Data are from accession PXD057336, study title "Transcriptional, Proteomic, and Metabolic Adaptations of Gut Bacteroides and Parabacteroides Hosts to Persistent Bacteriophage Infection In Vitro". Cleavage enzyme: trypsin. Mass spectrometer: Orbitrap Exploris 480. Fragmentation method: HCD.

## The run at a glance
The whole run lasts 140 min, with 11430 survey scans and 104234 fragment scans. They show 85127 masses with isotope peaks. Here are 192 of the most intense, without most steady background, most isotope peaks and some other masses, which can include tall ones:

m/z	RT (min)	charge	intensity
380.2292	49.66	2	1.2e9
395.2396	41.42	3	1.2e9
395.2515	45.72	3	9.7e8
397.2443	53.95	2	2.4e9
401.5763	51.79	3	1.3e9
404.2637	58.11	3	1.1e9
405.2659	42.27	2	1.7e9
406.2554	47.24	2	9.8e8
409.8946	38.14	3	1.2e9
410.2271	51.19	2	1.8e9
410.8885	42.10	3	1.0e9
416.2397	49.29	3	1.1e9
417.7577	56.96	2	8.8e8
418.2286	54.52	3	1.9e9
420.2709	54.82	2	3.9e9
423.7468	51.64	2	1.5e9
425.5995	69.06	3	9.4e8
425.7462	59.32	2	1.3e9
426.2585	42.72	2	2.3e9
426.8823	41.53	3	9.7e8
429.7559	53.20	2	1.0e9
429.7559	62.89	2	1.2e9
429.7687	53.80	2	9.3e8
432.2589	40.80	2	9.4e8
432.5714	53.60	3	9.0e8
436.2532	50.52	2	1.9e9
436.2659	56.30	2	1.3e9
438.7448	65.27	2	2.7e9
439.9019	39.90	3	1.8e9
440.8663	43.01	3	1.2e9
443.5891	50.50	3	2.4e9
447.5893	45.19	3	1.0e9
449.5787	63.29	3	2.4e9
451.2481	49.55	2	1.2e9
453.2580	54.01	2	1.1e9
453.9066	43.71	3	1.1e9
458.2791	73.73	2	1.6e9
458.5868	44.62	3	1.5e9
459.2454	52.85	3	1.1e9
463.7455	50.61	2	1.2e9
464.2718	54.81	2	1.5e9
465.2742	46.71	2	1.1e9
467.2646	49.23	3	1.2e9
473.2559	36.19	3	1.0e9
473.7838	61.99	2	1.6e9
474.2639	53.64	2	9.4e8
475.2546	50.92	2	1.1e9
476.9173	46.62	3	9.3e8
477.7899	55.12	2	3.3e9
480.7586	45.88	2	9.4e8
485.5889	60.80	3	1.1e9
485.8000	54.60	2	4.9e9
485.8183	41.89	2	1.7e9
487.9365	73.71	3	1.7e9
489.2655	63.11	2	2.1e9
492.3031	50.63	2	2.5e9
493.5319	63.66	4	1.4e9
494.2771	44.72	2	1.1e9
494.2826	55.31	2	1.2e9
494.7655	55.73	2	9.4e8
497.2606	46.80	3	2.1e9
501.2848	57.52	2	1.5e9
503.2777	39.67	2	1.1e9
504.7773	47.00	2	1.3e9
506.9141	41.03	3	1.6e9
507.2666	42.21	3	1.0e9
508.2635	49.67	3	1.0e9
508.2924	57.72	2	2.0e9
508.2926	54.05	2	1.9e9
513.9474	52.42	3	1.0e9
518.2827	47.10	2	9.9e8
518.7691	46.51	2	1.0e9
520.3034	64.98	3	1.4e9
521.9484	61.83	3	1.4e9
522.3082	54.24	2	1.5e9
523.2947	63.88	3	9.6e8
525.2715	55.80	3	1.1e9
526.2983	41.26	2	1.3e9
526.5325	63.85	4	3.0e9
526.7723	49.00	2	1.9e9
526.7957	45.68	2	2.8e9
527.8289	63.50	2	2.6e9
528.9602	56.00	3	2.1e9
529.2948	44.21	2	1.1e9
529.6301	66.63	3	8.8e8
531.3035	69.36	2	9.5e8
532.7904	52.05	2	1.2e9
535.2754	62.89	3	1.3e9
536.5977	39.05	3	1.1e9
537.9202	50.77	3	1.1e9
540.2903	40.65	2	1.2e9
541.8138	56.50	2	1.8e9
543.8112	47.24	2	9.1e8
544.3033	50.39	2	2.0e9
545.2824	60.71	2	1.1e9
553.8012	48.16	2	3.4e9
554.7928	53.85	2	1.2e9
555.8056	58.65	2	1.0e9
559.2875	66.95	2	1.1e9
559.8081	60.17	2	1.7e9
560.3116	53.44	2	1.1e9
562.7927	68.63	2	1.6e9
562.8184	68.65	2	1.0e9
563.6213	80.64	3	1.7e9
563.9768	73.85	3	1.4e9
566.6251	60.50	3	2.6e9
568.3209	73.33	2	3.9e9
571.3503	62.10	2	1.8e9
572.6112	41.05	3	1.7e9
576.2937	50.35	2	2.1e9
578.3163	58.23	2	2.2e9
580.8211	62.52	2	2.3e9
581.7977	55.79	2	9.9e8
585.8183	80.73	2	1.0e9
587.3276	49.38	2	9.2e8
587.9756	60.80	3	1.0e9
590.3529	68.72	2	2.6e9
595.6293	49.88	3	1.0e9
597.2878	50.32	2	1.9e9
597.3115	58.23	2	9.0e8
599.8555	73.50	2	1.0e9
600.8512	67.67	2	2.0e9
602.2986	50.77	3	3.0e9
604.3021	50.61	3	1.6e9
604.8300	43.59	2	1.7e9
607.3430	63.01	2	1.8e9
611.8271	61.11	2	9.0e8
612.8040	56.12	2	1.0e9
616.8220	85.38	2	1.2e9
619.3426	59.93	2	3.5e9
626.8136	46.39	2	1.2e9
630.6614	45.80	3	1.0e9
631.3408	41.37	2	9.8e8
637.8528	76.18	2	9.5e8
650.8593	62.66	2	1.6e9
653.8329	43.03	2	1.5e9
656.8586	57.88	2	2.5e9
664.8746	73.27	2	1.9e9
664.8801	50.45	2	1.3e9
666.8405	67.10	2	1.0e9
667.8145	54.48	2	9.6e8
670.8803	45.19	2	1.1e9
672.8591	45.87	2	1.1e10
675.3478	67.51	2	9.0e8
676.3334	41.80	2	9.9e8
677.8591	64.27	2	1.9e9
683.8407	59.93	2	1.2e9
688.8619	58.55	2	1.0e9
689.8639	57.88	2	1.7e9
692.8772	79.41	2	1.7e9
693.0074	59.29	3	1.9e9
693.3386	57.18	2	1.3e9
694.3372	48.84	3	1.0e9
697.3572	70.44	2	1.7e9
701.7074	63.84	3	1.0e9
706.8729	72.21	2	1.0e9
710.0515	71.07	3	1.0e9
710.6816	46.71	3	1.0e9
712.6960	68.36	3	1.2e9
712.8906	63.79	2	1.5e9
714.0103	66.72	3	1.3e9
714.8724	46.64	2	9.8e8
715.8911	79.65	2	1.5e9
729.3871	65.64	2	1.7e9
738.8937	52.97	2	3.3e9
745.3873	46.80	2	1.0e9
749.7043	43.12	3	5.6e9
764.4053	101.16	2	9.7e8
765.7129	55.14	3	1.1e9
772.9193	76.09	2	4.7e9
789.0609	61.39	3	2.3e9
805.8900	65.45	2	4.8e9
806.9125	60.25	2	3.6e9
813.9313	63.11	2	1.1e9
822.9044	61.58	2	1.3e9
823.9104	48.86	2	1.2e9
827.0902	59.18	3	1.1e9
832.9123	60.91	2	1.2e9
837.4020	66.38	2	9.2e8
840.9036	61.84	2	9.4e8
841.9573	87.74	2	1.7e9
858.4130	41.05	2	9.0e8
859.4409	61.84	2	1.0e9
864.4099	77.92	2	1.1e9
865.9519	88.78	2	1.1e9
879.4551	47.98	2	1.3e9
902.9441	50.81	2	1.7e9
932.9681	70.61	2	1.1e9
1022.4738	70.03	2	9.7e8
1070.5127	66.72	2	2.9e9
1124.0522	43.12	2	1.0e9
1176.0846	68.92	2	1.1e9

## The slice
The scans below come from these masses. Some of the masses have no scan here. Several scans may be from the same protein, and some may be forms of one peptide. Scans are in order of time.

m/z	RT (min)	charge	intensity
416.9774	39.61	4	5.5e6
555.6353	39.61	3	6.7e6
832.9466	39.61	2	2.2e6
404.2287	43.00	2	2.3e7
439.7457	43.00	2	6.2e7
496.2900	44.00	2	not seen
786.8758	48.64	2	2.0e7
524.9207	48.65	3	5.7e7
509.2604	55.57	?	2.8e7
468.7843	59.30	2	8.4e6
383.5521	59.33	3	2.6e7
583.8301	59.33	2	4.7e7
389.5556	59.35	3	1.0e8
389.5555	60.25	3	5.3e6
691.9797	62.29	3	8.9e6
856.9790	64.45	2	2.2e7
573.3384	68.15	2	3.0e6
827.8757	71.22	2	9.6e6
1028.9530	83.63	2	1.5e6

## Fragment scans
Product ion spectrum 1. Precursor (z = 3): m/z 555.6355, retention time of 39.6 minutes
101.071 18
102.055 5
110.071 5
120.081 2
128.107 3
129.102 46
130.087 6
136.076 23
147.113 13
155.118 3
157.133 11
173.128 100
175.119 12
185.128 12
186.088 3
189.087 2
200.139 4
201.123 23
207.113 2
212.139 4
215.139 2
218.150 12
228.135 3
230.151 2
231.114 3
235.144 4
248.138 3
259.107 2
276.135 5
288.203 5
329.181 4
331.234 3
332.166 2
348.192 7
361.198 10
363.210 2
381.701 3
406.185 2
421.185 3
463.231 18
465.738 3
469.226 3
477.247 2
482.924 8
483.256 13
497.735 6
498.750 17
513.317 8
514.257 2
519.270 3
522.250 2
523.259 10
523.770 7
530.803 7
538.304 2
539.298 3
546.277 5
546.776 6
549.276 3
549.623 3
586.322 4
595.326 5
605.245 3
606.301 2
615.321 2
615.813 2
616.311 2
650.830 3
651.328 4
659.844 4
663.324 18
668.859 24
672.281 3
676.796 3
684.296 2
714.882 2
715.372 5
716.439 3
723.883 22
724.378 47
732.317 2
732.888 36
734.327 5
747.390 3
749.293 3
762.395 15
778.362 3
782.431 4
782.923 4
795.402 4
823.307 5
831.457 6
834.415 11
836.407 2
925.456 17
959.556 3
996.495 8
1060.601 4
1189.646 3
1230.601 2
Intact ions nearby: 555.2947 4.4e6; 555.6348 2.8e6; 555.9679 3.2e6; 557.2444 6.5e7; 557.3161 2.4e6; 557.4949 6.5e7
Proposed peptide: TVQFETKDEQKIAK
Certainty: 99%
Protein: Ribosome-binding ATPase YchF (ychF, A0A412Y1B9, Bacteroides intestinalis)
Ion assignments:
m/z 101.071: immonium Q
m/z 102.055: immonium E
m/z 120.081: immonium F
m/z 129.102: y1-H2O
m/z 130.087: y1-NH3
m/z 147.113: y1
m/z 173.128: a2
m/z 200.139: y2-H2O
m/z 201.123: b2
m/z 212.139: internal-TK-H2O
m/z 218.150: y2
m/z 228.135: internal-VQ
m/z 230.151: internal-TK
m/z 248.138: internal-QF-CO
m/z 276.135: internal-QF
m/z 329.181: b3
m/z 331.234: y3
m/z 530.803: y9^2+
m/z 586.322: y10-H2O^2+
m/z 595.326: y10^2+
m/z 668.859: y11^2+
m/z 715.372: b12-H2O^2+
m/z 723.883: y12-H2O^2+
m/z 724.378: b12^2+
m/z 732.888: y12^2+
m/z 831.457: y7
m/z 959.556: y8
m/z 1060.601: y9
m/z 1189.646: y10
Looks chimeric with: IAYVNKMDR (2+, m/z 555.29): y1 175.119, b2 185.128, b3 348.192, y3 421.185, y5 663.324, y6 762.395, y7 925.456, y8 996.495

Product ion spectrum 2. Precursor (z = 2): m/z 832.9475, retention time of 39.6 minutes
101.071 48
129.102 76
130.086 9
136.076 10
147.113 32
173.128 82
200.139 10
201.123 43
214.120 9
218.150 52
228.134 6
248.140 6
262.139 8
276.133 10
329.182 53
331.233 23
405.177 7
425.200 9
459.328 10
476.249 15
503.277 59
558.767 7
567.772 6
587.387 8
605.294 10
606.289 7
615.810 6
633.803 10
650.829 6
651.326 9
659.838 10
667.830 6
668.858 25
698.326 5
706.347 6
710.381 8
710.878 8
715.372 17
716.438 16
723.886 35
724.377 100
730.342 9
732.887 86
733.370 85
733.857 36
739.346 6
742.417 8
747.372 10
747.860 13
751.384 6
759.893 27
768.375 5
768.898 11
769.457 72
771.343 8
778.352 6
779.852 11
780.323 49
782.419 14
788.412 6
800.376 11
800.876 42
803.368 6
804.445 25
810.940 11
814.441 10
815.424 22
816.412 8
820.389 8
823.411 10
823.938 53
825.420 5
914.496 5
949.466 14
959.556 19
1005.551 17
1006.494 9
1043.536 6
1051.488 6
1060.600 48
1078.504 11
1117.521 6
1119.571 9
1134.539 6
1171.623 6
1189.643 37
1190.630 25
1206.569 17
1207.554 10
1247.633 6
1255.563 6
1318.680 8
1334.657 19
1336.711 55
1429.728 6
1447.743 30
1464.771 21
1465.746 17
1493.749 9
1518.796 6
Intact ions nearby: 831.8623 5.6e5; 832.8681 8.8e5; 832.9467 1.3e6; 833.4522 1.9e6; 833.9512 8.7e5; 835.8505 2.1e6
The same neutral mass as scan 1, at another charge and at about the same time. The peaks in common include scan 1's y1, y2, y3, y8, y9, y10, y11^2+ and y12^2+.
Proposed peptide: TVQFETKDEQKIAK
Certainty: 99%
Protein: Ribosome-binding ATPase YchF (ychF, A0A412Y1B9, Bacteroides intestinalis)
Ion assignments:
m/z 101.071: immonium Q
m/z 129.102: y1-H2O
m/z 130.086: y1-NH3
m/z 147.113: y1
m/z 173.128: a2
m/z 200.139: y2-H2O
m/z 201.123: b2
m/z 218.150: y2
m/z 228.134: internal-VQ
m/z 248.140: internal-QF-CO
m/z 276.133: internal-QF
m/z 329.182: b3
m/z 331.233: y3
m/z 405.177: internal-QFE
m/z 459.328: y4
m/z 476.249: b4
m/z 587.387: y5
m/z 605.294: b5
m/z 667.830: b11^2+
m/z 668.858: y11^2+
m/z 706.347: b6
m/z 715.372: b12-H2O^2+
m/z 723.886: y12-H2O^2+
m/z 724.377: b12^2+
m/z 732.887: y12^2+
m/z 751.384: b13-NH3^2+
m/z 759.893: b13^2+
m/z 782.419: y13^2+
m/z 823.938: p-H2O^2+
m/z 949.466: b8
m/z 959.556: y8
m/z 1060.600: y9
m/z 1078.504: b9
m/z 1171.623: y10-H2O
m/z 1189.643: y10
m/z 1206.569: b10
m/z 1334.657: b11
m/z 1336.711: y11
m/z 1429.728: b12-H2O
m/z 1447.743: b12
m/z 1464.771: y12

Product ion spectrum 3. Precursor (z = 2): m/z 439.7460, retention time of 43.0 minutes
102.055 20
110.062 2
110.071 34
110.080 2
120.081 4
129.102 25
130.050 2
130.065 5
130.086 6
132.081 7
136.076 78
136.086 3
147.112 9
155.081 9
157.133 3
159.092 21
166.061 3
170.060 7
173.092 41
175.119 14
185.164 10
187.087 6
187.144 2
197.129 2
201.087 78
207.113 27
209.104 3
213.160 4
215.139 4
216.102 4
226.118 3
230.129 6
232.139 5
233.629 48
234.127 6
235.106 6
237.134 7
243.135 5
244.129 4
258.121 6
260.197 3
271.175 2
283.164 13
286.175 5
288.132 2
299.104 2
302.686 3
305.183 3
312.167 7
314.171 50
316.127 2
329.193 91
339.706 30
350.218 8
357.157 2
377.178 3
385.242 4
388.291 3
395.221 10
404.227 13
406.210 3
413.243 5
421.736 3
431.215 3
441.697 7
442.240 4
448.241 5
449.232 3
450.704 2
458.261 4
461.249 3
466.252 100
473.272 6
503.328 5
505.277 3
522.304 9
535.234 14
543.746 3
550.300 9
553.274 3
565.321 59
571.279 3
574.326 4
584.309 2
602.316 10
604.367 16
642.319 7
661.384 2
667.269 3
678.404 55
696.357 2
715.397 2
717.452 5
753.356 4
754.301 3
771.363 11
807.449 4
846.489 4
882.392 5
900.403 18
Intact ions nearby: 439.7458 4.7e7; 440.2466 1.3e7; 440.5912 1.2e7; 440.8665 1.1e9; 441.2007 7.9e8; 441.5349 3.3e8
Proposed peptide: AELVHPGR
Certainty: 99%
Protein: Ribosome-binding ATPase YchF (ychF, A0A412Y1B9, Bacteroides intestinalis)
Ion assignments:
m/z 102.055: immonium E
m/z 110.071: immonium H
m/z 155.081: internal-PG
m/z 173.092: a2
m/z 175.119: y1
m/z 185.164: internal-LV-CO
m/z 201.087: b2
m/z 213.160: internal-LV
m/z 215.139: internal-EL-CO
m/z 232.139: y2
m/z 233.629: y4^2+
m/z 237.134: internal-VH
m/z 243.135: internal-EL
m/z 283.164: y5^2+
m/z 286.175: a3
m/z 312.167: y3-NH3
m/z 314.171: b3
m/z 329.193: y3
m/z 339.706: y6^2+
m/z 350.218: internal-LVH
m/z 385.242: a4
m/z 404.227: y7^2+
m/z 413.243: b4
m/z 448.241: y4-H2O
m/z 466.252: y4
m/z 522.304: a5
m/z 550.300: b5
m/z 565.321: y5
m/z 661.384: y6-NH3
m/z 678.404: y6
m/z 807.449: y7

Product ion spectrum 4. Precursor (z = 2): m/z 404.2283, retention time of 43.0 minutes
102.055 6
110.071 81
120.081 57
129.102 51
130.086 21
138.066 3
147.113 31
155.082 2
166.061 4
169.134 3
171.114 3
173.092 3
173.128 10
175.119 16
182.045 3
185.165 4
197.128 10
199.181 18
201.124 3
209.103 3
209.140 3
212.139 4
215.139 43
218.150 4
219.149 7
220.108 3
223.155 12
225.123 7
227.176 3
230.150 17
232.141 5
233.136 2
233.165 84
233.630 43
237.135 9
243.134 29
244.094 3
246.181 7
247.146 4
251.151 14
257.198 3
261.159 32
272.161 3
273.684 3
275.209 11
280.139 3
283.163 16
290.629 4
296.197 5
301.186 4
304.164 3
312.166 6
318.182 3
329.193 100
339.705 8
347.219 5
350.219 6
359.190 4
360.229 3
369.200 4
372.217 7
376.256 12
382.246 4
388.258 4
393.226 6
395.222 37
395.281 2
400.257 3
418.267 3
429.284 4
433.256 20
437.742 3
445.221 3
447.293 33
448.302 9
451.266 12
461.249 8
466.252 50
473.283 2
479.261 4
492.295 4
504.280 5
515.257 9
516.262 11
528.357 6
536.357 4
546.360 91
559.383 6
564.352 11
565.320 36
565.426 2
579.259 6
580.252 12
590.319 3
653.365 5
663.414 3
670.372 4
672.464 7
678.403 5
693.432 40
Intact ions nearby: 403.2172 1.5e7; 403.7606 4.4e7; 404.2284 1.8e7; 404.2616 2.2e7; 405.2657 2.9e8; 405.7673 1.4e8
Relative to scan 3, the neutral mass is about 71.04 Da lighter. The two peak together, so the shorter may have broken off the longer in the ion source. Recurring here: scan 3's y2, y3, y4, y4^2+, y5, y5^2+, y6 and y6^2+. Shifted by that mass: that scan's b3 to 243.134 (b2 here), b5 to 479.261 (b4 here).
Proposed peptide: ELVHPGR
Certainty: 99%
Protein: Ribosome-binding ATPase YchF (ychF, A0A412Y1B9, Bacteroides intestinalis)
Ion assignments:
m/z 102.055: a1
m/z 110.071: immonium H
m/z 175.119: y1
m/z 215.139: a2
m/z 225.123: b2-H2O
m/z 232.141: y2
m/z 233.630: y4^2+
m/z 243.134: b2
m/z 283.163: y5^2+
m/z 312.166: y3-NH3
m/z 329.193: y3
m/z 339.705: y6^2+
m/z 350.219: internal-LVH
m/z 395.222: p-H2O^2+
m/z 451.266: a4
m/z 461.249: b4-H2O
m/z 466.252: y4
m/z 479.261: b4
m/z 565.320: y5
m/z 678.403: y6

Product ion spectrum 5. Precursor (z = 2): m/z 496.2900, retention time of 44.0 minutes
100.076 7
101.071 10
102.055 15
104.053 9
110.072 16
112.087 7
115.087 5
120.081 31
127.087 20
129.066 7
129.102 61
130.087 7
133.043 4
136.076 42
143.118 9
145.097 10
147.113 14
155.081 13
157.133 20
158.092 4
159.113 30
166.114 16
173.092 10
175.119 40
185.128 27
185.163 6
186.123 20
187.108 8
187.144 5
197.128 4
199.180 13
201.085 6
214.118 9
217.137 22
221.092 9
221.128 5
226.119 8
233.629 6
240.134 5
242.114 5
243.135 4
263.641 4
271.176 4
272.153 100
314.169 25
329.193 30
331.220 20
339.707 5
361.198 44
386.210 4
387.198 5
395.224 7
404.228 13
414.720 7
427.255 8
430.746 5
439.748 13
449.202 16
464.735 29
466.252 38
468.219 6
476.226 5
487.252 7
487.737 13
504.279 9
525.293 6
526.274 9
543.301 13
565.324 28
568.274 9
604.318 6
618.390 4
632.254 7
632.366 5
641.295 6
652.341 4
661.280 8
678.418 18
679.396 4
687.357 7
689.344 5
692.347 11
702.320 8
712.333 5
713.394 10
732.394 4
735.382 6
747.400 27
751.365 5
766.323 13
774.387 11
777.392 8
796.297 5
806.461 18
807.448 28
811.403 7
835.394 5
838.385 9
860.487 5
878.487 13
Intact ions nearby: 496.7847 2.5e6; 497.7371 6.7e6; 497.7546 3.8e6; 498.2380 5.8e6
Relative to scan 3, the neutral mass is about 113.09 Da heavier. The peaks in common include that scan's y1, y3, y4, y4^2+, y5, y6^2+, y7 and y7^2+. Moved by the same mass: that scan's b2 to 314.169 (b3 here), b3 to 427.255 (b4 here).
Proposed peptide: LAELVHPGR
Certainty: 99%
Protein: Ribosome-binding ATPase YchF (ychF, A0A412Y1B9, Bacteroides intestinalis)
Ion assignments:
m/z 102.055: immonium E
m/z 110.072: immonium H
m/z 112.087: immonium R-NH3
m/z 157.133: a2
m/z 158.092: y1-NH3
m/z 175.119: y1
m/z 185.128: b2
m/z 233.629: y4^2+
m/z 314.169: b3
m/z 329.193: y3
m/z 339.707: y6^2+
m/z 395.224: y7-H2O^2+
m/z 404.228: y7^2+
m/z 427.255: b4
m/z 439.748: y8^2+
m/z 466.252: y4
m/z 565.324: y5
m/z 807.448: y7
m/z 878.487: y8

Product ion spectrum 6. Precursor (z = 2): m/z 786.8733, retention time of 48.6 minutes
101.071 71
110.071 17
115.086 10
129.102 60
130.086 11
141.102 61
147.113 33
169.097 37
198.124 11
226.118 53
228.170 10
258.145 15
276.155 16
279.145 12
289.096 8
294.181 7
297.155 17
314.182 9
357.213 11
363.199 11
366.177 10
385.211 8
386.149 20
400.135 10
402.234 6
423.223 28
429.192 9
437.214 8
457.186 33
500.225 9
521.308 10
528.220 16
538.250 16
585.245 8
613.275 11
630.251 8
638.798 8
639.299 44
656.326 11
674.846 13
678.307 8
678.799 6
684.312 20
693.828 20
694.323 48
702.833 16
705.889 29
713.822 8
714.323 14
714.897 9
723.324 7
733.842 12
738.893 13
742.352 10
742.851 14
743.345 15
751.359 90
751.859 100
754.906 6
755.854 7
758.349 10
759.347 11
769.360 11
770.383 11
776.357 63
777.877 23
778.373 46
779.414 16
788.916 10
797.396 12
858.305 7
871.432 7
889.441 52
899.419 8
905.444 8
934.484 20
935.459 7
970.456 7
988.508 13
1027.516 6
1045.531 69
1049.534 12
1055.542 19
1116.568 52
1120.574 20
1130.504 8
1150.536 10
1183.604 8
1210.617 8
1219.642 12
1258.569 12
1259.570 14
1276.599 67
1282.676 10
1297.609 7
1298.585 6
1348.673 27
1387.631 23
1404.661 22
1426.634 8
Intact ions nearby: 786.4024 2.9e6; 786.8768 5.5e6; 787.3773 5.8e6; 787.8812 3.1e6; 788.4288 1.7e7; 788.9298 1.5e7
Proposed peptide: APQC(+57.02)AGVIHTDFEK
Certainty: 90%
Protein: Ribosome-binding ATPase YchF (ychF, A0A412Y1B9, Bacteroides intestinalis)
Ion assignments:
m/z 101.071: immonium Q
m/z 110.071: immonium H
m/z 129.102: y1-H2O
m/z 130.086: y1-NH3
m/z 141.102: a2
m/z 147.113: y1
m/z 169.097: b2
m/z 198.124: internal-PQ-CO
m/z 226.118: internal-PQ
m/z 258.145: y2-H2O
m/z 276.155: y2
m/z 279.145: b3-H2O
m/z 289.096: internal-QC(+57.02)
m/z 297.155: b3
m/z 386.149: internal-PQC(+57.02)
m/z 423.223: y3
m/z 429.192: a4
m/z 457.186: b4
m/z 500.225: a5
m/z 528.220: b5
m/z 538.250: y4
m/z 585.245: b6
m/z 613.275: internal-PQC(+57.02)AGV
m/z 638.798: y11^2+
m/z 639.299: y5
m/z 684.312: b7
m/z 693.828: y12-H2O^2+
m/z 694.323: y12-NH3^2+
m/z 702.833: y12^2+
m/z 713.822: b13^2+
m/z 714.323: b13^2+ isotope
m/z 742.352: y13-H2O^2+
m/z 742.851: y13-NH3^2+
m/z 751.359: y13^2+
m/z 751.859: y13^2+ isotope
m/z 758.349: y6-H2O
m/z 776.357: y6
m/z 777.877: p-H2O^2+
m/z 797.396: b8
m/z 871.432: y7-H2O
m/z 889.441: y7
m/z 988.508: y8
m/z 1027.516: y9-H2O
m/z 1045.531: y9
m/z 1116.568: y10
m/z 1150.536: b11
m/z 1259.570: y11-NH3
m/z 1276.599: y11
m/z 1297.609: b12
m/z 1387.631: y12-NH3
m/z 1404.661: y12
m/z 1426.634: b13

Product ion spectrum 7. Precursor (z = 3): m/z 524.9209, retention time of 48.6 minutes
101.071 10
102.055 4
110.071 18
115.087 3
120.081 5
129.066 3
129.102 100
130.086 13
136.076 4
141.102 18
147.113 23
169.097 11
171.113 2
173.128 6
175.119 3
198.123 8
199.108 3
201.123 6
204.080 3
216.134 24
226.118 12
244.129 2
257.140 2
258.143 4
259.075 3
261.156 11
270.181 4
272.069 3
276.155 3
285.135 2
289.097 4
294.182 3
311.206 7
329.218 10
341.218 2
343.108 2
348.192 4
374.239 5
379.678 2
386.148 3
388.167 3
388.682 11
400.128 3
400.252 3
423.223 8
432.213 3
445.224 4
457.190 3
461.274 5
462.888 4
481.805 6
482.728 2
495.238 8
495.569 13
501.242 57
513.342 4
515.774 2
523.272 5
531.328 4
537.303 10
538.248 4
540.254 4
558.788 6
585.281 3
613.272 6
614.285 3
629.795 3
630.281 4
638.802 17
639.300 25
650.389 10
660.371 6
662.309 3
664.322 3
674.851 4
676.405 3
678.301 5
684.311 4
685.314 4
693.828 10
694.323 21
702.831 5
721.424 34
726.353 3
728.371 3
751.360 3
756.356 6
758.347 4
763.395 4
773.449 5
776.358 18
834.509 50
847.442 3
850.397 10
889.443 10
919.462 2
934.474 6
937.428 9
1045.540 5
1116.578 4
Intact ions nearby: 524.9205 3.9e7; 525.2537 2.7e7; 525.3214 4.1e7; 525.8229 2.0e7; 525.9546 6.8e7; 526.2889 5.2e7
Same neutral mass as scan 6, at another charge and at about the same time. Recurring here: scan 6's y5, y6, y7, y9, y10, y11^2+, y12^2+ and y13^2+.
Proposed peptide: APQC(+57.02)AGVIHTDFEK
Certainty: 99%
Protein: Ribosome-binding ATPase YchF (ychF, A0A412Y1B9, Bacteroides intestinalis)
Ion assignments:
m/z 101.071: immonium Q
m/z 102.055: immonium E
m/z 110.071: immonium H
m/z 120.081: immonium F
m/z 129.102: y1-H2O
m/z 130.086: y1-NH3
m/z 141.102: a2
m/z 147.113: y1
m/z 169.097: b2
m/z 258.143: y2-H2O
m/z 270.181: internal-GVI
m/z 276.155: y2
m/z 289.097: internal-C(+57.02)AG
m/z 341.218: internal-AGVI
m/z 379.678: y6-H2O^2+
m/z 386.148: internal-PQC(+57.02)
m/z 388.167: internal-C(+57.02)AGV
m/z 388.682: y6^2+
m/z 423.223: y3
m/z 445.224: y7^2+
m/z 457.190: b4
m/z 501.242: y13^3+
m/z 523.272: y9^2+
m/z 538.248: y4
m/z 558.788: y10^2+
m/z 613.272: internal-PQC(+57.02)AGV
m/z 629.795: y11-H2O^2+
m/z 638.802: y11^2+
m/z 639.300: y5
m/z 684.311: b7
m/z 693.828: y12-H2O^2+
m/z 694.323: y12-NH3^2+
m/z 702.831: y12^2+
m/z 751.360: y13^2+
m/z 758.347: y6-H2O
m/z 776.358: y6
m/z 889.443: y7
m/z 1045.540: y9
m/z 1116.578: y10
Looks chimeric with: SKLALYINK (2+, m/z 525.32): b2 216.134, y2 261.156, b3 329.218, y3 374.239, b4 400.252, b5 513.342, y4 537.303, y5 650.389, b6 676.405, y6 721.424, y7 834.509

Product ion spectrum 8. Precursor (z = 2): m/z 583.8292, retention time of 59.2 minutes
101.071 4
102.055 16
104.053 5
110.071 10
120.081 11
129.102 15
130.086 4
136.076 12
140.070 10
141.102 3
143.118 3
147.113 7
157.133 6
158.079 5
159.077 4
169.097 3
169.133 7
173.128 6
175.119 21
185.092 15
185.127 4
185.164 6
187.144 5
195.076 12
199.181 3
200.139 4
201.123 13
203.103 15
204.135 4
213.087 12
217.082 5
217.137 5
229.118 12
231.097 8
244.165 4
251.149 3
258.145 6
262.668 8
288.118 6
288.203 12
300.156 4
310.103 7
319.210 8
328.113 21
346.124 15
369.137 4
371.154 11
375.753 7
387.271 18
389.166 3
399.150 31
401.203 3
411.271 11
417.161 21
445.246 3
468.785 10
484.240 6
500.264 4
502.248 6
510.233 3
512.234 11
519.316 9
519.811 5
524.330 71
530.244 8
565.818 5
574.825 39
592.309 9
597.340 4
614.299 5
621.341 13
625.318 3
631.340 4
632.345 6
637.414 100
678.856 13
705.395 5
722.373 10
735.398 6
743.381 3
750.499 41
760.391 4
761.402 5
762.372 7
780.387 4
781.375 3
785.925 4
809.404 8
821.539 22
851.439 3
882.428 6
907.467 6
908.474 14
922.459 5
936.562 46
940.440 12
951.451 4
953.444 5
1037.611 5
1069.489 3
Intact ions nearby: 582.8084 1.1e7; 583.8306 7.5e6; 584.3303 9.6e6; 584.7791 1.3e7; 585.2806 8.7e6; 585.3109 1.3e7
Proposed peptide: ETDAIIHVLR
Certainty: 90%
Other candidates: ETDAILHVLR - 10%
Protein: Ribosome-binding ATPase YchF (ychF, A0A412Y1B9, Bacteroides intestinalis)
Ion assignments, taking the likeliest candidate:
m/z 102.055: a1
m/z 110.071: immonium H
m/z 157.133: internal-AI-CO
m/z 175.119: y1
m/z 185.127: internal-AI
m/z 203.103: a2
m/z 213.087: b2-H2O
m/z 217.082: internal-TD
m/z 231.097: b2
m/z 251.149: internal-IH
m/z 288.118: internal-TDA
m/z 288.203: y2
m/z 300.156: internal-DAI
m/z 319.210: y5^2+
m/z 328.113: b3-H2O
m/z 346.124: b3
m/z 375.753: y6^2+
m/z 387.271: y3
m/z 389.166: a4
m/z 399.150: b4-H2O
m/z 401.203: internal-TDAI
m/z 411.271: y7^2+
m/z 417.161: b4
m/z 468.785: y8^2+
m/z 502.248: a5
m/z 512.234: b5-H2O
m/z 524.330: y4
m/z 530.244: b5
m/z 574.825: p-H2O^2+
m/z 625.318: b6-H2O
m/z 637.414: y5
m/z 750.499: y6
m/z 762.372: b7-H2O
m/z 780.387: b7
m/z 821.539: y7
m/z 936.562: y8
m/z 1037.611: y9
Looks chimeric with: VEMSPYDLSK (2+, m/z 584.78): y1 147.113, b2 229.118, y6 722.373, y7 809.404, y8 940.440, y9 1069.489

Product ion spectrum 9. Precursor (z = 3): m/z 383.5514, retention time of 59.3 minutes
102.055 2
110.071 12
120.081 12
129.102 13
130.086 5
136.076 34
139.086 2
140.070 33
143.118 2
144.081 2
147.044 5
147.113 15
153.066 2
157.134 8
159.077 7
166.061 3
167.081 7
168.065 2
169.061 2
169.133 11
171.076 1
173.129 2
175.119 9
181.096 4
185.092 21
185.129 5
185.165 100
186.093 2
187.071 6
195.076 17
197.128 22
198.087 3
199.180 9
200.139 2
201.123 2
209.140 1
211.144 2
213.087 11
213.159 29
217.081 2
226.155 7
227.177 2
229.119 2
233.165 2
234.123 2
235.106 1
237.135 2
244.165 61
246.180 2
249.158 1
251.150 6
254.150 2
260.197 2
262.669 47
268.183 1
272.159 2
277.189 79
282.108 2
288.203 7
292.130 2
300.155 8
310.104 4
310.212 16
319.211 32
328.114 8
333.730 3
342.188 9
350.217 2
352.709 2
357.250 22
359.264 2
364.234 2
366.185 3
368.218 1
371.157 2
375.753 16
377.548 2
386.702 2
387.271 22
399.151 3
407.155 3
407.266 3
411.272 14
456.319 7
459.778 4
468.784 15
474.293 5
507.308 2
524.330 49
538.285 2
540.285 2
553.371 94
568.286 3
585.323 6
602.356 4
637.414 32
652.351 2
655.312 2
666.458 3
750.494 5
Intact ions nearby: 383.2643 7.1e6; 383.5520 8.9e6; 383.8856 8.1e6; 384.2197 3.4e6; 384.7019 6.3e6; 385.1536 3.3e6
Proposed peptide: ET(-18.01)DAIIHVLR
Certainty: 45%
Other candidates: E(-18.01)TDAIIHVLR - 35%; ET(-18.01)DAILHVLR - 5%; ETD(-18.01)AIIHVLR - 5%
Protein: Ribosome-binding ATPase YchF (ychF, A0A412Y1B9, Bacteroides intestinalis)
Ion assignments, taking the likeliest candidate:
m/z 102.055: a1
m/z 110.071: immonium H
m/z 175.119: y1
m/z 185.092: a2
m/z 186.093: a2 isotope
m/z 195.076: b2-H2O
m/z 213.087: b2
m/z 262.669: y4^2+
m/z 288.203: y2
m/z 300.155: internal-DAI
m/z 310.104: b3-H2O
m/z 319.211: y5^2+
m/z 328.114: b3
m/z 350.217: internal-IHV
m/z 364.234: internal-IIH
m/z 371.157: a4
m/z 375.753: y6^2+
m/z 377.548: p-H2O^3+
m/z 387.271: y3
m/z 399.151: b4
m/z 411.272: y7^2+
m/z 459.778: y8-H2O^2+
m/z 468.784: y8^2+
m/z 507.308: y4-NH3
m/z 524.330: y4
m/z 637.414: y5
m/z 750.494: y6

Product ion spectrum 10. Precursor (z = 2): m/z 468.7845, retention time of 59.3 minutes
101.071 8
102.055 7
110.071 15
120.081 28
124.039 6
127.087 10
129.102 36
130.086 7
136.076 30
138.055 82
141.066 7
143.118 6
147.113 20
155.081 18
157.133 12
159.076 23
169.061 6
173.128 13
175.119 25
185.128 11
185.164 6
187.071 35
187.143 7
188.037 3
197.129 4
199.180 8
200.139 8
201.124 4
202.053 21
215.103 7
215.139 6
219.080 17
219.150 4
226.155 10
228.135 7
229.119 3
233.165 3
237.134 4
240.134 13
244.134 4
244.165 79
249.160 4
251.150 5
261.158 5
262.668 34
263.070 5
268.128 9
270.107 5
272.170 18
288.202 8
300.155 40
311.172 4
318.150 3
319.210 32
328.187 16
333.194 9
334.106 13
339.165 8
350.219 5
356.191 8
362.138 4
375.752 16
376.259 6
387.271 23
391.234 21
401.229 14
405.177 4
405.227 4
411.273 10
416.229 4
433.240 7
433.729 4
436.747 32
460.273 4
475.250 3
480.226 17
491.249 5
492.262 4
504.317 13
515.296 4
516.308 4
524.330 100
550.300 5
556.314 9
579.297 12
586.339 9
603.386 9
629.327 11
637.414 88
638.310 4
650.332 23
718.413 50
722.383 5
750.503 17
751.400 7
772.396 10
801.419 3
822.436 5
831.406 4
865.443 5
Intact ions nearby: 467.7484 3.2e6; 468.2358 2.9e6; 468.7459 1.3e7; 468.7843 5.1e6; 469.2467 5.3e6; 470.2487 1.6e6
Relative to scan 8, this peptide measures about 230.09 Da lighter. The two peak together, so the shorter may have broken off the longer in the ion source. Recurring here: that scan's y2, y3, y4, y5, y5^2+, y6, y6^2+ and y7^2+. Shifted by that mass: scan 8's b4 to 187.071 (b2 here), b5 to 300.155 (b3 here), b7 to 550.300 (b5 here).
Proposed peptide: DAIIHVLR
Certainty: 85%
Other candidates: DAILHVLR - 10%
Protein: Ribosome-binding ATPase YchF (ychF, A0A412Y1B9, Bacteroides intestinalis)
Ion assignments, taking the likeliest candidate:
m/z 110.071: immonium H
m/z 159.076: a2
m/z 169.061: b2-H2O
m/z 175.119: y1
m/z 187.071: b2
m/z 262.668: y4^2+
m/z 288.202: y2
m/z 300.155: b3
m/z 319.210: y5^2+
m/z 350.219: internal-IHV
m/z 375.752: y6^2+
m/z 387.271: y3
m/z 411.273: y7^2+
m/z 460.273: p-NH3^2+
m/z 524.330: y4
m/z 550.300: b5
m/z 637.414: y5
m/z 750.503: y6

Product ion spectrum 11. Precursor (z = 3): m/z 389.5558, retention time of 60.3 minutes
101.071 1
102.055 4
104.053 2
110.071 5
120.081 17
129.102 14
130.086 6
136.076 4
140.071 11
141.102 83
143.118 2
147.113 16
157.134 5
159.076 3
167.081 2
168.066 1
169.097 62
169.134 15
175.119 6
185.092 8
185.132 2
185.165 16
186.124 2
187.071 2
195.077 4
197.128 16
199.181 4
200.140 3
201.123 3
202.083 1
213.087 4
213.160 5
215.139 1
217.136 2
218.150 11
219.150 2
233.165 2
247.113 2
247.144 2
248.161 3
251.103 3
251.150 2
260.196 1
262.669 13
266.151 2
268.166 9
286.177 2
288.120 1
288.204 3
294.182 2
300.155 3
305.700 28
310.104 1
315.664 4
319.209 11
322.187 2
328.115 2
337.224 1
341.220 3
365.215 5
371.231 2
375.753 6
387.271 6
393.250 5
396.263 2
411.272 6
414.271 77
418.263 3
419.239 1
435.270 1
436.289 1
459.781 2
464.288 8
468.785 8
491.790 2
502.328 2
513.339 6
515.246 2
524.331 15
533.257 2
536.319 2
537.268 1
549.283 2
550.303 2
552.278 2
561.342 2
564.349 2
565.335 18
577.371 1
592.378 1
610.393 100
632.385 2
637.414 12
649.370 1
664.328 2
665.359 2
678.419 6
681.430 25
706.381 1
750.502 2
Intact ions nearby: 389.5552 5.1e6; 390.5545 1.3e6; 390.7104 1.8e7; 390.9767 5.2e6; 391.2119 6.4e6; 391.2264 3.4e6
The same neutral mass as scan 8, at another charge. Shared peaks include scan 8's y3, y4, y5, y5^2+, y6, y6^2+, y7^2+ and y8^2+.
Proposed peptide: ETDAIIHVLR
Certainty: 80%
Other candidates: ETDAILHVLR - 10%
Protein: Ribosome-binding ATPase YchF (ychF, A0A412Y1B9, Bacteroides intestinalis)
Ion assignments, taking the likeliest candidate:
m/z 102.055: a1
m/z 110.071: immonium H
m/z 175.119: y1
m/z 213.087: b2-H2O
m/z 262.669: y4^2+
m/z 288.204: y2
m/z 319.209: y5^2+
m/z 328.115: b3-H2O
m/z 375.753: y6^2+
m/z 387.271: y3
m/z 411.272: y7^2+
m/z 459.781: y8-H2O^2+
m/z 468.785: y8^2+
m/z 524.331: y4
m/z 637.414: y5
m/z 750.502: y6

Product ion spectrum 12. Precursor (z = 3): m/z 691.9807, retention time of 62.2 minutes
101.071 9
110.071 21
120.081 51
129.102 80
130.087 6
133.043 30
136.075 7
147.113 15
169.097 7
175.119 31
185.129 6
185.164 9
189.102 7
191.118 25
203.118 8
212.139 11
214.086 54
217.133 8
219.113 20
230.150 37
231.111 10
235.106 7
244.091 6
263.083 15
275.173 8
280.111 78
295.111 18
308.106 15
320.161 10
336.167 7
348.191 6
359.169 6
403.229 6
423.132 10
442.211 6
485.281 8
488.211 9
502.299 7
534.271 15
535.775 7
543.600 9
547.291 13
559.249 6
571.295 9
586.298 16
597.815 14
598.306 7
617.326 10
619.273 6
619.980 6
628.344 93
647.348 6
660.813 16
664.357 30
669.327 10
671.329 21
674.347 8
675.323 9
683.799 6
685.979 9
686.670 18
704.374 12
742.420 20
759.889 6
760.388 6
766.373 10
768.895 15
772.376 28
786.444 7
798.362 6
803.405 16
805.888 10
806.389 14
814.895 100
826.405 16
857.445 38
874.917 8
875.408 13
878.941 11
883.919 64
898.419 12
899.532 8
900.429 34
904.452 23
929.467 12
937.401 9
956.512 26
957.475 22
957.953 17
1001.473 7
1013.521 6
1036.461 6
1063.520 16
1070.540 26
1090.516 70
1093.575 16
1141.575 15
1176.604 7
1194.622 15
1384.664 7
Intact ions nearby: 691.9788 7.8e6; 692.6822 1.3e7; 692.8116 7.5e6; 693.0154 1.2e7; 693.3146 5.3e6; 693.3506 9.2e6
Proposed peptide: C(+57.02)FDDENVTHVDGSINPVR
Certainty: 99%
Protein: Ribosome-binding ATPase YchF (ychF, A0A412Y1B9, Bacteroides intestinalis)
Ion assignments:
m/z 110.071: immonium H
m/z 120.081: immonium F
m/z 133.043: a1
m/z 175.119: y1
m/z 280.111: a2
m/z 308.106: b2
m/z 423.132: b3
m/z 485.281: y4
m/z 547.291: y10^2+
m/z 597.815: y11^2+
m/z 647.348: y12^2+
m/z 685.979: p-H2O^3+
m/z 704.374: y13^2+
m/z 742.420: y7
m/z 759.889: y14-H2O^2+
m/z 760.388: y14-H2O^2+ isotope
m/z 768.895: y14^2+
m/z 826.405: y15^2+
m/z 857.445: y8
m/z 874.917: y16-H2O^2+
m/z 875.408: y16-NH3^2+
m/z 883.919: y16^2+
m/z 956.512: y9
m/z 1093.575: y10
m/z 1176.604: y11-H2O
m/z 1194.622: y11
Looks chimeric with: AFTKPFNEAGIQTHMLDR (3+, m/z 692.68): b2 219.113, b3 320.161, y3 403.229, y4 534.271, y5 671.329, y6 772.376, y8 1013.521, b10 1063.520, y9 1070.540, y10 1141.575, y12 1384.664

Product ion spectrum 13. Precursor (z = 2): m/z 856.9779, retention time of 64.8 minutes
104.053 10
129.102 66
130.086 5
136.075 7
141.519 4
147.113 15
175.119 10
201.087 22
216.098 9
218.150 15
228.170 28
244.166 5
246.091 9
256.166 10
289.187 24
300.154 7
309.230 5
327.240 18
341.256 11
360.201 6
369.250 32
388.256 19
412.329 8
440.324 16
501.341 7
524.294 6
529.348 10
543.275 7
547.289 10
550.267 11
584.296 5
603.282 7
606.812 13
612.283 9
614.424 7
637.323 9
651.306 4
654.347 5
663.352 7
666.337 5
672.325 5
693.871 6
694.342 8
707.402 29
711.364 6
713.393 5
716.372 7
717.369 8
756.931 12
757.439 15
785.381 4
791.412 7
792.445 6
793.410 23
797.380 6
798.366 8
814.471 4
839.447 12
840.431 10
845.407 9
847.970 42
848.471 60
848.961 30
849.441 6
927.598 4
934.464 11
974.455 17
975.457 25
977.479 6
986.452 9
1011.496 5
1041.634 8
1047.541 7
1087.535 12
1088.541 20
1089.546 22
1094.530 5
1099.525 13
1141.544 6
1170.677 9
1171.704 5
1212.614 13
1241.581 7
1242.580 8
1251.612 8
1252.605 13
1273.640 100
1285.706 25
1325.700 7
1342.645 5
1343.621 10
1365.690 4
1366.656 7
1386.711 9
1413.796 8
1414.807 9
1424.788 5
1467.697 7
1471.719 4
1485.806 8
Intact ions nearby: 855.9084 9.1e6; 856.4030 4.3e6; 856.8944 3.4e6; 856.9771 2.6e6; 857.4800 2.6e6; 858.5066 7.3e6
Proposed peptide: EAVKDENAEILIVAAK
Certainty: 99%
Protein: Ribosome-binding ATPase YchF (ychF, A0A412Y1B9, Bacteroides intestinalis)
Ion assignments:
m/z 129.102: y1-H2O
m/z 130.086: y1-NH3
m/z 147.113: y1
m/z 201.087: b2
m/z 218.150: y2
m/z 289.187: y3
m/z 300.154: b3
m/z 388.256: y4
m/z 501.341: y5
m/z 543.275: b5
m/z 550.267: b10^2+
m/z 606.812: b11^2+
m/z 614.424: y6
m/z 654.347: b12-H2O^2+
m/z 663.352: b12^2+
m/z 672.325: b6
m/z 707.402: y13^2+
m/z 756.931: y14^2+
m/z 757.439: y14^2+ isotope
m/z 792.445: y15^2+
m/z 847.970: p-H2O^2+
m/z 848.471: p-NH3^2+
m/z 927.598: y9
m/z 986.452: b9
m/z 1041.634: y10
m/z 1099.525: b10
m/z 1170.677: y11
m/z 1212.614: b11
m/z 1285.706: y12
m/z 1325.700: b12
m/z 1413.796: y13
m/z 1414.807: y13 isotope
Looks chimeric with: MNTNYIEELNEGQR (2+, m/z 855.89): y1 175.119, b2 246.091, y3 360.201, y5 603.282, y6 716.372, y7 845.407, y8 974.455, y9 1087.535

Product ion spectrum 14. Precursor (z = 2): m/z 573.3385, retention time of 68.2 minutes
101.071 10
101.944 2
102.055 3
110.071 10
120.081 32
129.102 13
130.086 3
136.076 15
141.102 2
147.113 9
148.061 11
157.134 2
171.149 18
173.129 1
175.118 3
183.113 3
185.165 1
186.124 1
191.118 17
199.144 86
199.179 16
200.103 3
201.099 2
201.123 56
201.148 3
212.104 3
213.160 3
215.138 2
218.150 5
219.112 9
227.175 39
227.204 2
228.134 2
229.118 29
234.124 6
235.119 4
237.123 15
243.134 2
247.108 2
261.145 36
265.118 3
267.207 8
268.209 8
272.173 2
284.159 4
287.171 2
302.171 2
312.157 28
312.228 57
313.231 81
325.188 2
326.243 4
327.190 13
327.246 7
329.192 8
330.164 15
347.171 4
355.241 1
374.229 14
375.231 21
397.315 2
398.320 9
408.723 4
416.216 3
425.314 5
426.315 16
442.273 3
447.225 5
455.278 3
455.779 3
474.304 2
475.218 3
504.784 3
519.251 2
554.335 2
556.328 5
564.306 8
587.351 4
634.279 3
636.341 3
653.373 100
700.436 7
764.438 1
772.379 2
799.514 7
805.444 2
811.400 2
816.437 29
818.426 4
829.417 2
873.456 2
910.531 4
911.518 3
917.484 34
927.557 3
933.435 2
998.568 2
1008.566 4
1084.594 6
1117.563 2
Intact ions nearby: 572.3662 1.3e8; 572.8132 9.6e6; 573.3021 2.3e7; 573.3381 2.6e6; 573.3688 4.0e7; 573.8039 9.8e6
Proposed peptide: FAQVINNLVK
Certainty: 90%
Protein: histidine kinase (HMPREF2531_02271, A0A139LGP3, Bacteroides intestinalis)
Ion assignments:
m/z 101.071: immonium Q
m/z 120.081: immonium F
m/z 129.102: y1-H2O
m/z 130.086: y1-NH3
m/z 147.113: y1
m/z 191.118: a2
m/z 201.099: b2-H2O
m/z 219.112: b2
m/z 347.171: b3
m/z 587.351: y5
m/z 700.436: y6
m/z 910.531: y8-NH3
m/z 927.557: y8
Looks chimeric with: DLTYPNIGPR (2+, m/z 573.30): y1 175.118, b2 229.118, y2 272.173, y3 329.192, b3 330.164, y6 653.373, y7 816.437, y8 917.484

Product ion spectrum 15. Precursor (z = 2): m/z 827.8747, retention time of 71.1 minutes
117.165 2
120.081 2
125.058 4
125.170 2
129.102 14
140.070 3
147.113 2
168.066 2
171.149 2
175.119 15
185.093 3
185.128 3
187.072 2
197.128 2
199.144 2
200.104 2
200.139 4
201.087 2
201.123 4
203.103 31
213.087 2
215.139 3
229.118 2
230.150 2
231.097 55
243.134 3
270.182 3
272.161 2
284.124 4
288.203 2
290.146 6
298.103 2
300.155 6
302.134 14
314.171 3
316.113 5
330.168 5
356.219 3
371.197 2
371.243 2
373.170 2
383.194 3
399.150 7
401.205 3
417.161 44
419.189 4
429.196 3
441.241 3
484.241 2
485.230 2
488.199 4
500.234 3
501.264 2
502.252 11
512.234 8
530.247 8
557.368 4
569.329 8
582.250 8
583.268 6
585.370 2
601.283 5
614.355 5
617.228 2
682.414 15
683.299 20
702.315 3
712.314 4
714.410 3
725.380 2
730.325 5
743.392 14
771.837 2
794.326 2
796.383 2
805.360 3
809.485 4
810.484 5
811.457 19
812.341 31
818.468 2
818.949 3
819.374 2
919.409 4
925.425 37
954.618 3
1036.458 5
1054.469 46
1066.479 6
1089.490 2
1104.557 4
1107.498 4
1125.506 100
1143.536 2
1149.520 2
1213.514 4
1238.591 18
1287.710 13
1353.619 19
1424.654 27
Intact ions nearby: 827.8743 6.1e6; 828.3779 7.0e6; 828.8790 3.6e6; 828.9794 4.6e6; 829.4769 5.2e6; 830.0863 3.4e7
Proposed peptide: TEADIAELETYEDR
Certainty: 99%
Protein: Ribosome-binding ATPase YchF (ychF, A0A412Y1B9, Bacteroides intestinalis)
Ion assignments:
m/z 175.119: y1
m/z 185.128: internal-IA
m/z 187.072: internal-AD
m/z 201.087: internal-EA
m/z 201.123: internal-DI-CO
m/z 203.103: a2
m/z 213.087: b2-H2O
m/z 215.139: internal-EL-CO
m/z 229.118: internal-DI
m/z 231.097: b2
m/z 243.134: internal-EL
m/z 284.124: b3-H2O
m/z 290.146: y2
m/z 298.103: internal-EAD-H2O
m/z 300.155: internal-ADI
m/z 302.134: b3
m/z 314.171: internal-IAE
m/z 316.113: internal-EAD
m/z 399.150: b4-H2O
m/z 417.161: b4
m/z 419.189: y3
m/z 429.196: internal-EADI
m/z 502.252: a5
m/z 512.234: b5-H2O
m/z 530.247: b5
m/z 582.250: y4
m/z 583.268: b6-H2O
m/z 601.283: b6
m/z 683.299: y5
m/z 712.314: b7-H2O
m/z 730.325: b7
m/z 794.326: y6-H2O
m/z 812.341: y6
m/z 925.425: y7
m/z 1036.458: y8-H2O
m/z 1054.469: y8
m/z 1107.498: y9-H2O
m/z 1125.506: y9
m/z 1238.591: y10
m/z 1353.619: y11
m/z 1424.654: y12

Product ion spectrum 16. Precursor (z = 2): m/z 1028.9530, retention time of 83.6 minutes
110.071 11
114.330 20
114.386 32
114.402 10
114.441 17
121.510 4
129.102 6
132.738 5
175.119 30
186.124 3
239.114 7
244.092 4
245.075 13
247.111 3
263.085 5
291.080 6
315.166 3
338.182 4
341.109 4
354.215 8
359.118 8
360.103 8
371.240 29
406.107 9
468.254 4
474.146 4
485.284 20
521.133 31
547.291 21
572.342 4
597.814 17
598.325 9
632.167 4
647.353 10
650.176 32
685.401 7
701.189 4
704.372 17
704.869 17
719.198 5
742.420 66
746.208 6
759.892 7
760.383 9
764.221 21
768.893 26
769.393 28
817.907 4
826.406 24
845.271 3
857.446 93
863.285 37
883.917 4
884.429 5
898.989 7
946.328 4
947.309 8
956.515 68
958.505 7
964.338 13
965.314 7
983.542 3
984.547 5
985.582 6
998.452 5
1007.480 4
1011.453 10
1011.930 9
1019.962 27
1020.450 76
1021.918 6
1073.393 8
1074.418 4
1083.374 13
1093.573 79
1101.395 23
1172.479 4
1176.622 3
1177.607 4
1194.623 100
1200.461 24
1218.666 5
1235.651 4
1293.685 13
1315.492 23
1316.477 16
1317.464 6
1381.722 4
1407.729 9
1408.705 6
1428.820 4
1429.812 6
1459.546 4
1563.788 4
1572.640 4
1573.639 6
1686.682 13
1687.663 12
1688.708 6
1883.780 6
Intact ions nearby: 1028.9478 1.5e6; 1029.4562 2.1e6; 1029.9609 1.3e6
Compared with scan 12, the neutral mass is about 17.03 Da lighter. The peaks in common include scan 12's y10^2+, y11, y11^2+, y12^2+, y13^2+, y14^2+, y15^2+ and y16^2+. Shifted by that mass: that scan's b2 to 291.080, b3 to 406.107.
Proposed peptide: C(+39.99)FDDENVTHVDGSINPVR
Certainty: 75%
Other candidates: something unlisted - 25%
Protein: Ribosome-binding ATPase YchF (ychF, A0A412Y1B9, Bacteroides intestinalis), if the peptide is right
Ion assignments:
m/z 110.071: immonium H
m/z 175.119: y1
m/z 239.114: internal-TH
m/z 244.092: internal-EN
m/z 245.075: internal-DE
m/z 263.085: a2
m/z 291.080: b2
m/z 315.166: internal-NVT
m/z 338.182: internal-VTH
m/z 341.109: internal-DEN-H2O
m/z 354.215: y3-NH3
m/z 359.118: internal-DEN
m/z 360.103: internal-DDE
m/z 371.240: y3
m/z 406.107: b3
m/z 468.254: y4-NH3
m/z 474.146: internal-DDEN
m/z 485.284: y4
m/z 521.133: b4
m/z 547.291: y10^2+
m/z 597.814: y11^2+
m/z 632.167: b5-H2O
m/z 647.353: y12^2+
m/z 650.176: b5
m/z 685.401: y6
m/z 704.372: y13^2+
m/z 704.869: y13^2+ isotope
m/z 742.420: y7
m/z 746.208: b6-H2O
m/z 759.892: y14-H2O^2+
m/z 760.383: y14-NH3^2+
m/z 764.221: b6
m/z 768.893: y14^2+
m/z 769.393: y14^2+ isotope
m/z 826.406: y15^2+
m/z 845.271: b7-H2O
m/z 857.446: y8
m/z 863.285: b7
m/z 883.917: y16^2+
m/z 946.328: b8-H2O
m/z 947.309: b8-NH3
m/z 956.515: y9
m/z 964.338: b8
m/z 1020.450: p-NH3^2+
m/z 1073.393: a9
m/z 1083.374: b9-H2O
m/z 1093.573: y10
m/z 1101.395: b9
m/z 1176.622: y11-H2O
m/z 1177.607: y11-NH3
m/z 1194.623: y11
m/z 1200.461: b10
m/z 1293.685: y12
m/z 1315.492: b11
m/z 1407.729: y13
m/z 1459.546: b13
m/z 1572.640: b14
m/z 1573.639: b14 isotope
m/z 1686.682: b15

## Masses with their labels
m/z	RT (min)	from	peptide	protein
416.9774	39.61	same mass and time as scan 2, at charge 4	TVQFETKDEQKIAK	ychF
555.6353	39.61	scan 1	TVQFETKDEQKIAK	ychF
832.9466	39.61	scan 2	TVQFETKDEQKIAK	ychF
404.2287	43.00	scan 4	ELVHPGR	ychF
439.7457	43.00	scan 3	AELVHPGR	ychF
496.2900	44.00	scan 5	LAELVHPGR	ychF
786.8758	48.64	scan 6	APQC(+57.02)AGVIHTDFEK	ychF
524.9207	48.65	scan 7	APQC(+57.02)AGVIHTDFEK	ychF
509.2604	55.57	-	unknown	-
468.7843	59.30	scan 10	DAIIHVLR	ychF
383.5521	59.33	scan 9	ET(-18.01)DAIIHVLR (site uncertain)	ychF
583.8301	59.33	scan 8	ETDAIIHVLR	ychF
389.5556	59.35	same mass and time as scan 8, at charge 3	ETDAIIHVLR	ychF
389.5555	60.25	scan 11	ETDAIIHVLR (I or L uncertain)	ychF
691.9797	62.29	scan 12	C(+57.02)FDDENVTHVDGSINPVR	ychF
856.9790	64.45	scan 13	EAVKDENAEILIVAAK	ychF
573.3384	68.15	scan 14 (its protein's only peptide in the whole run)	FAQVINNLVK	histidine kinase (A0A139LGP3) (rests on one peptide)
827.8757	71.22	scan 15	TEADIAELETYEDR	ychF
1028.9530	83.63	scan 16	C(+39.99)FDDENVTHVDGSINPVR (uncertain)	ychF, if the peptide is right

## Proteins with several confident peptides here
- Scans 1, 2, 3, 4, 5, 6, 7, 8, 9, 10, 11, 12, 13 and 15: 10 peptides of Ribosome-binding ATPase YchF (ychF, A0A412Y1B9, Bacteroides intestinalis). These scans cover residues 54-62, 96-123, 181-194, 227-256 and 305-318 of its 367 residues. Scan 16 may belong here too.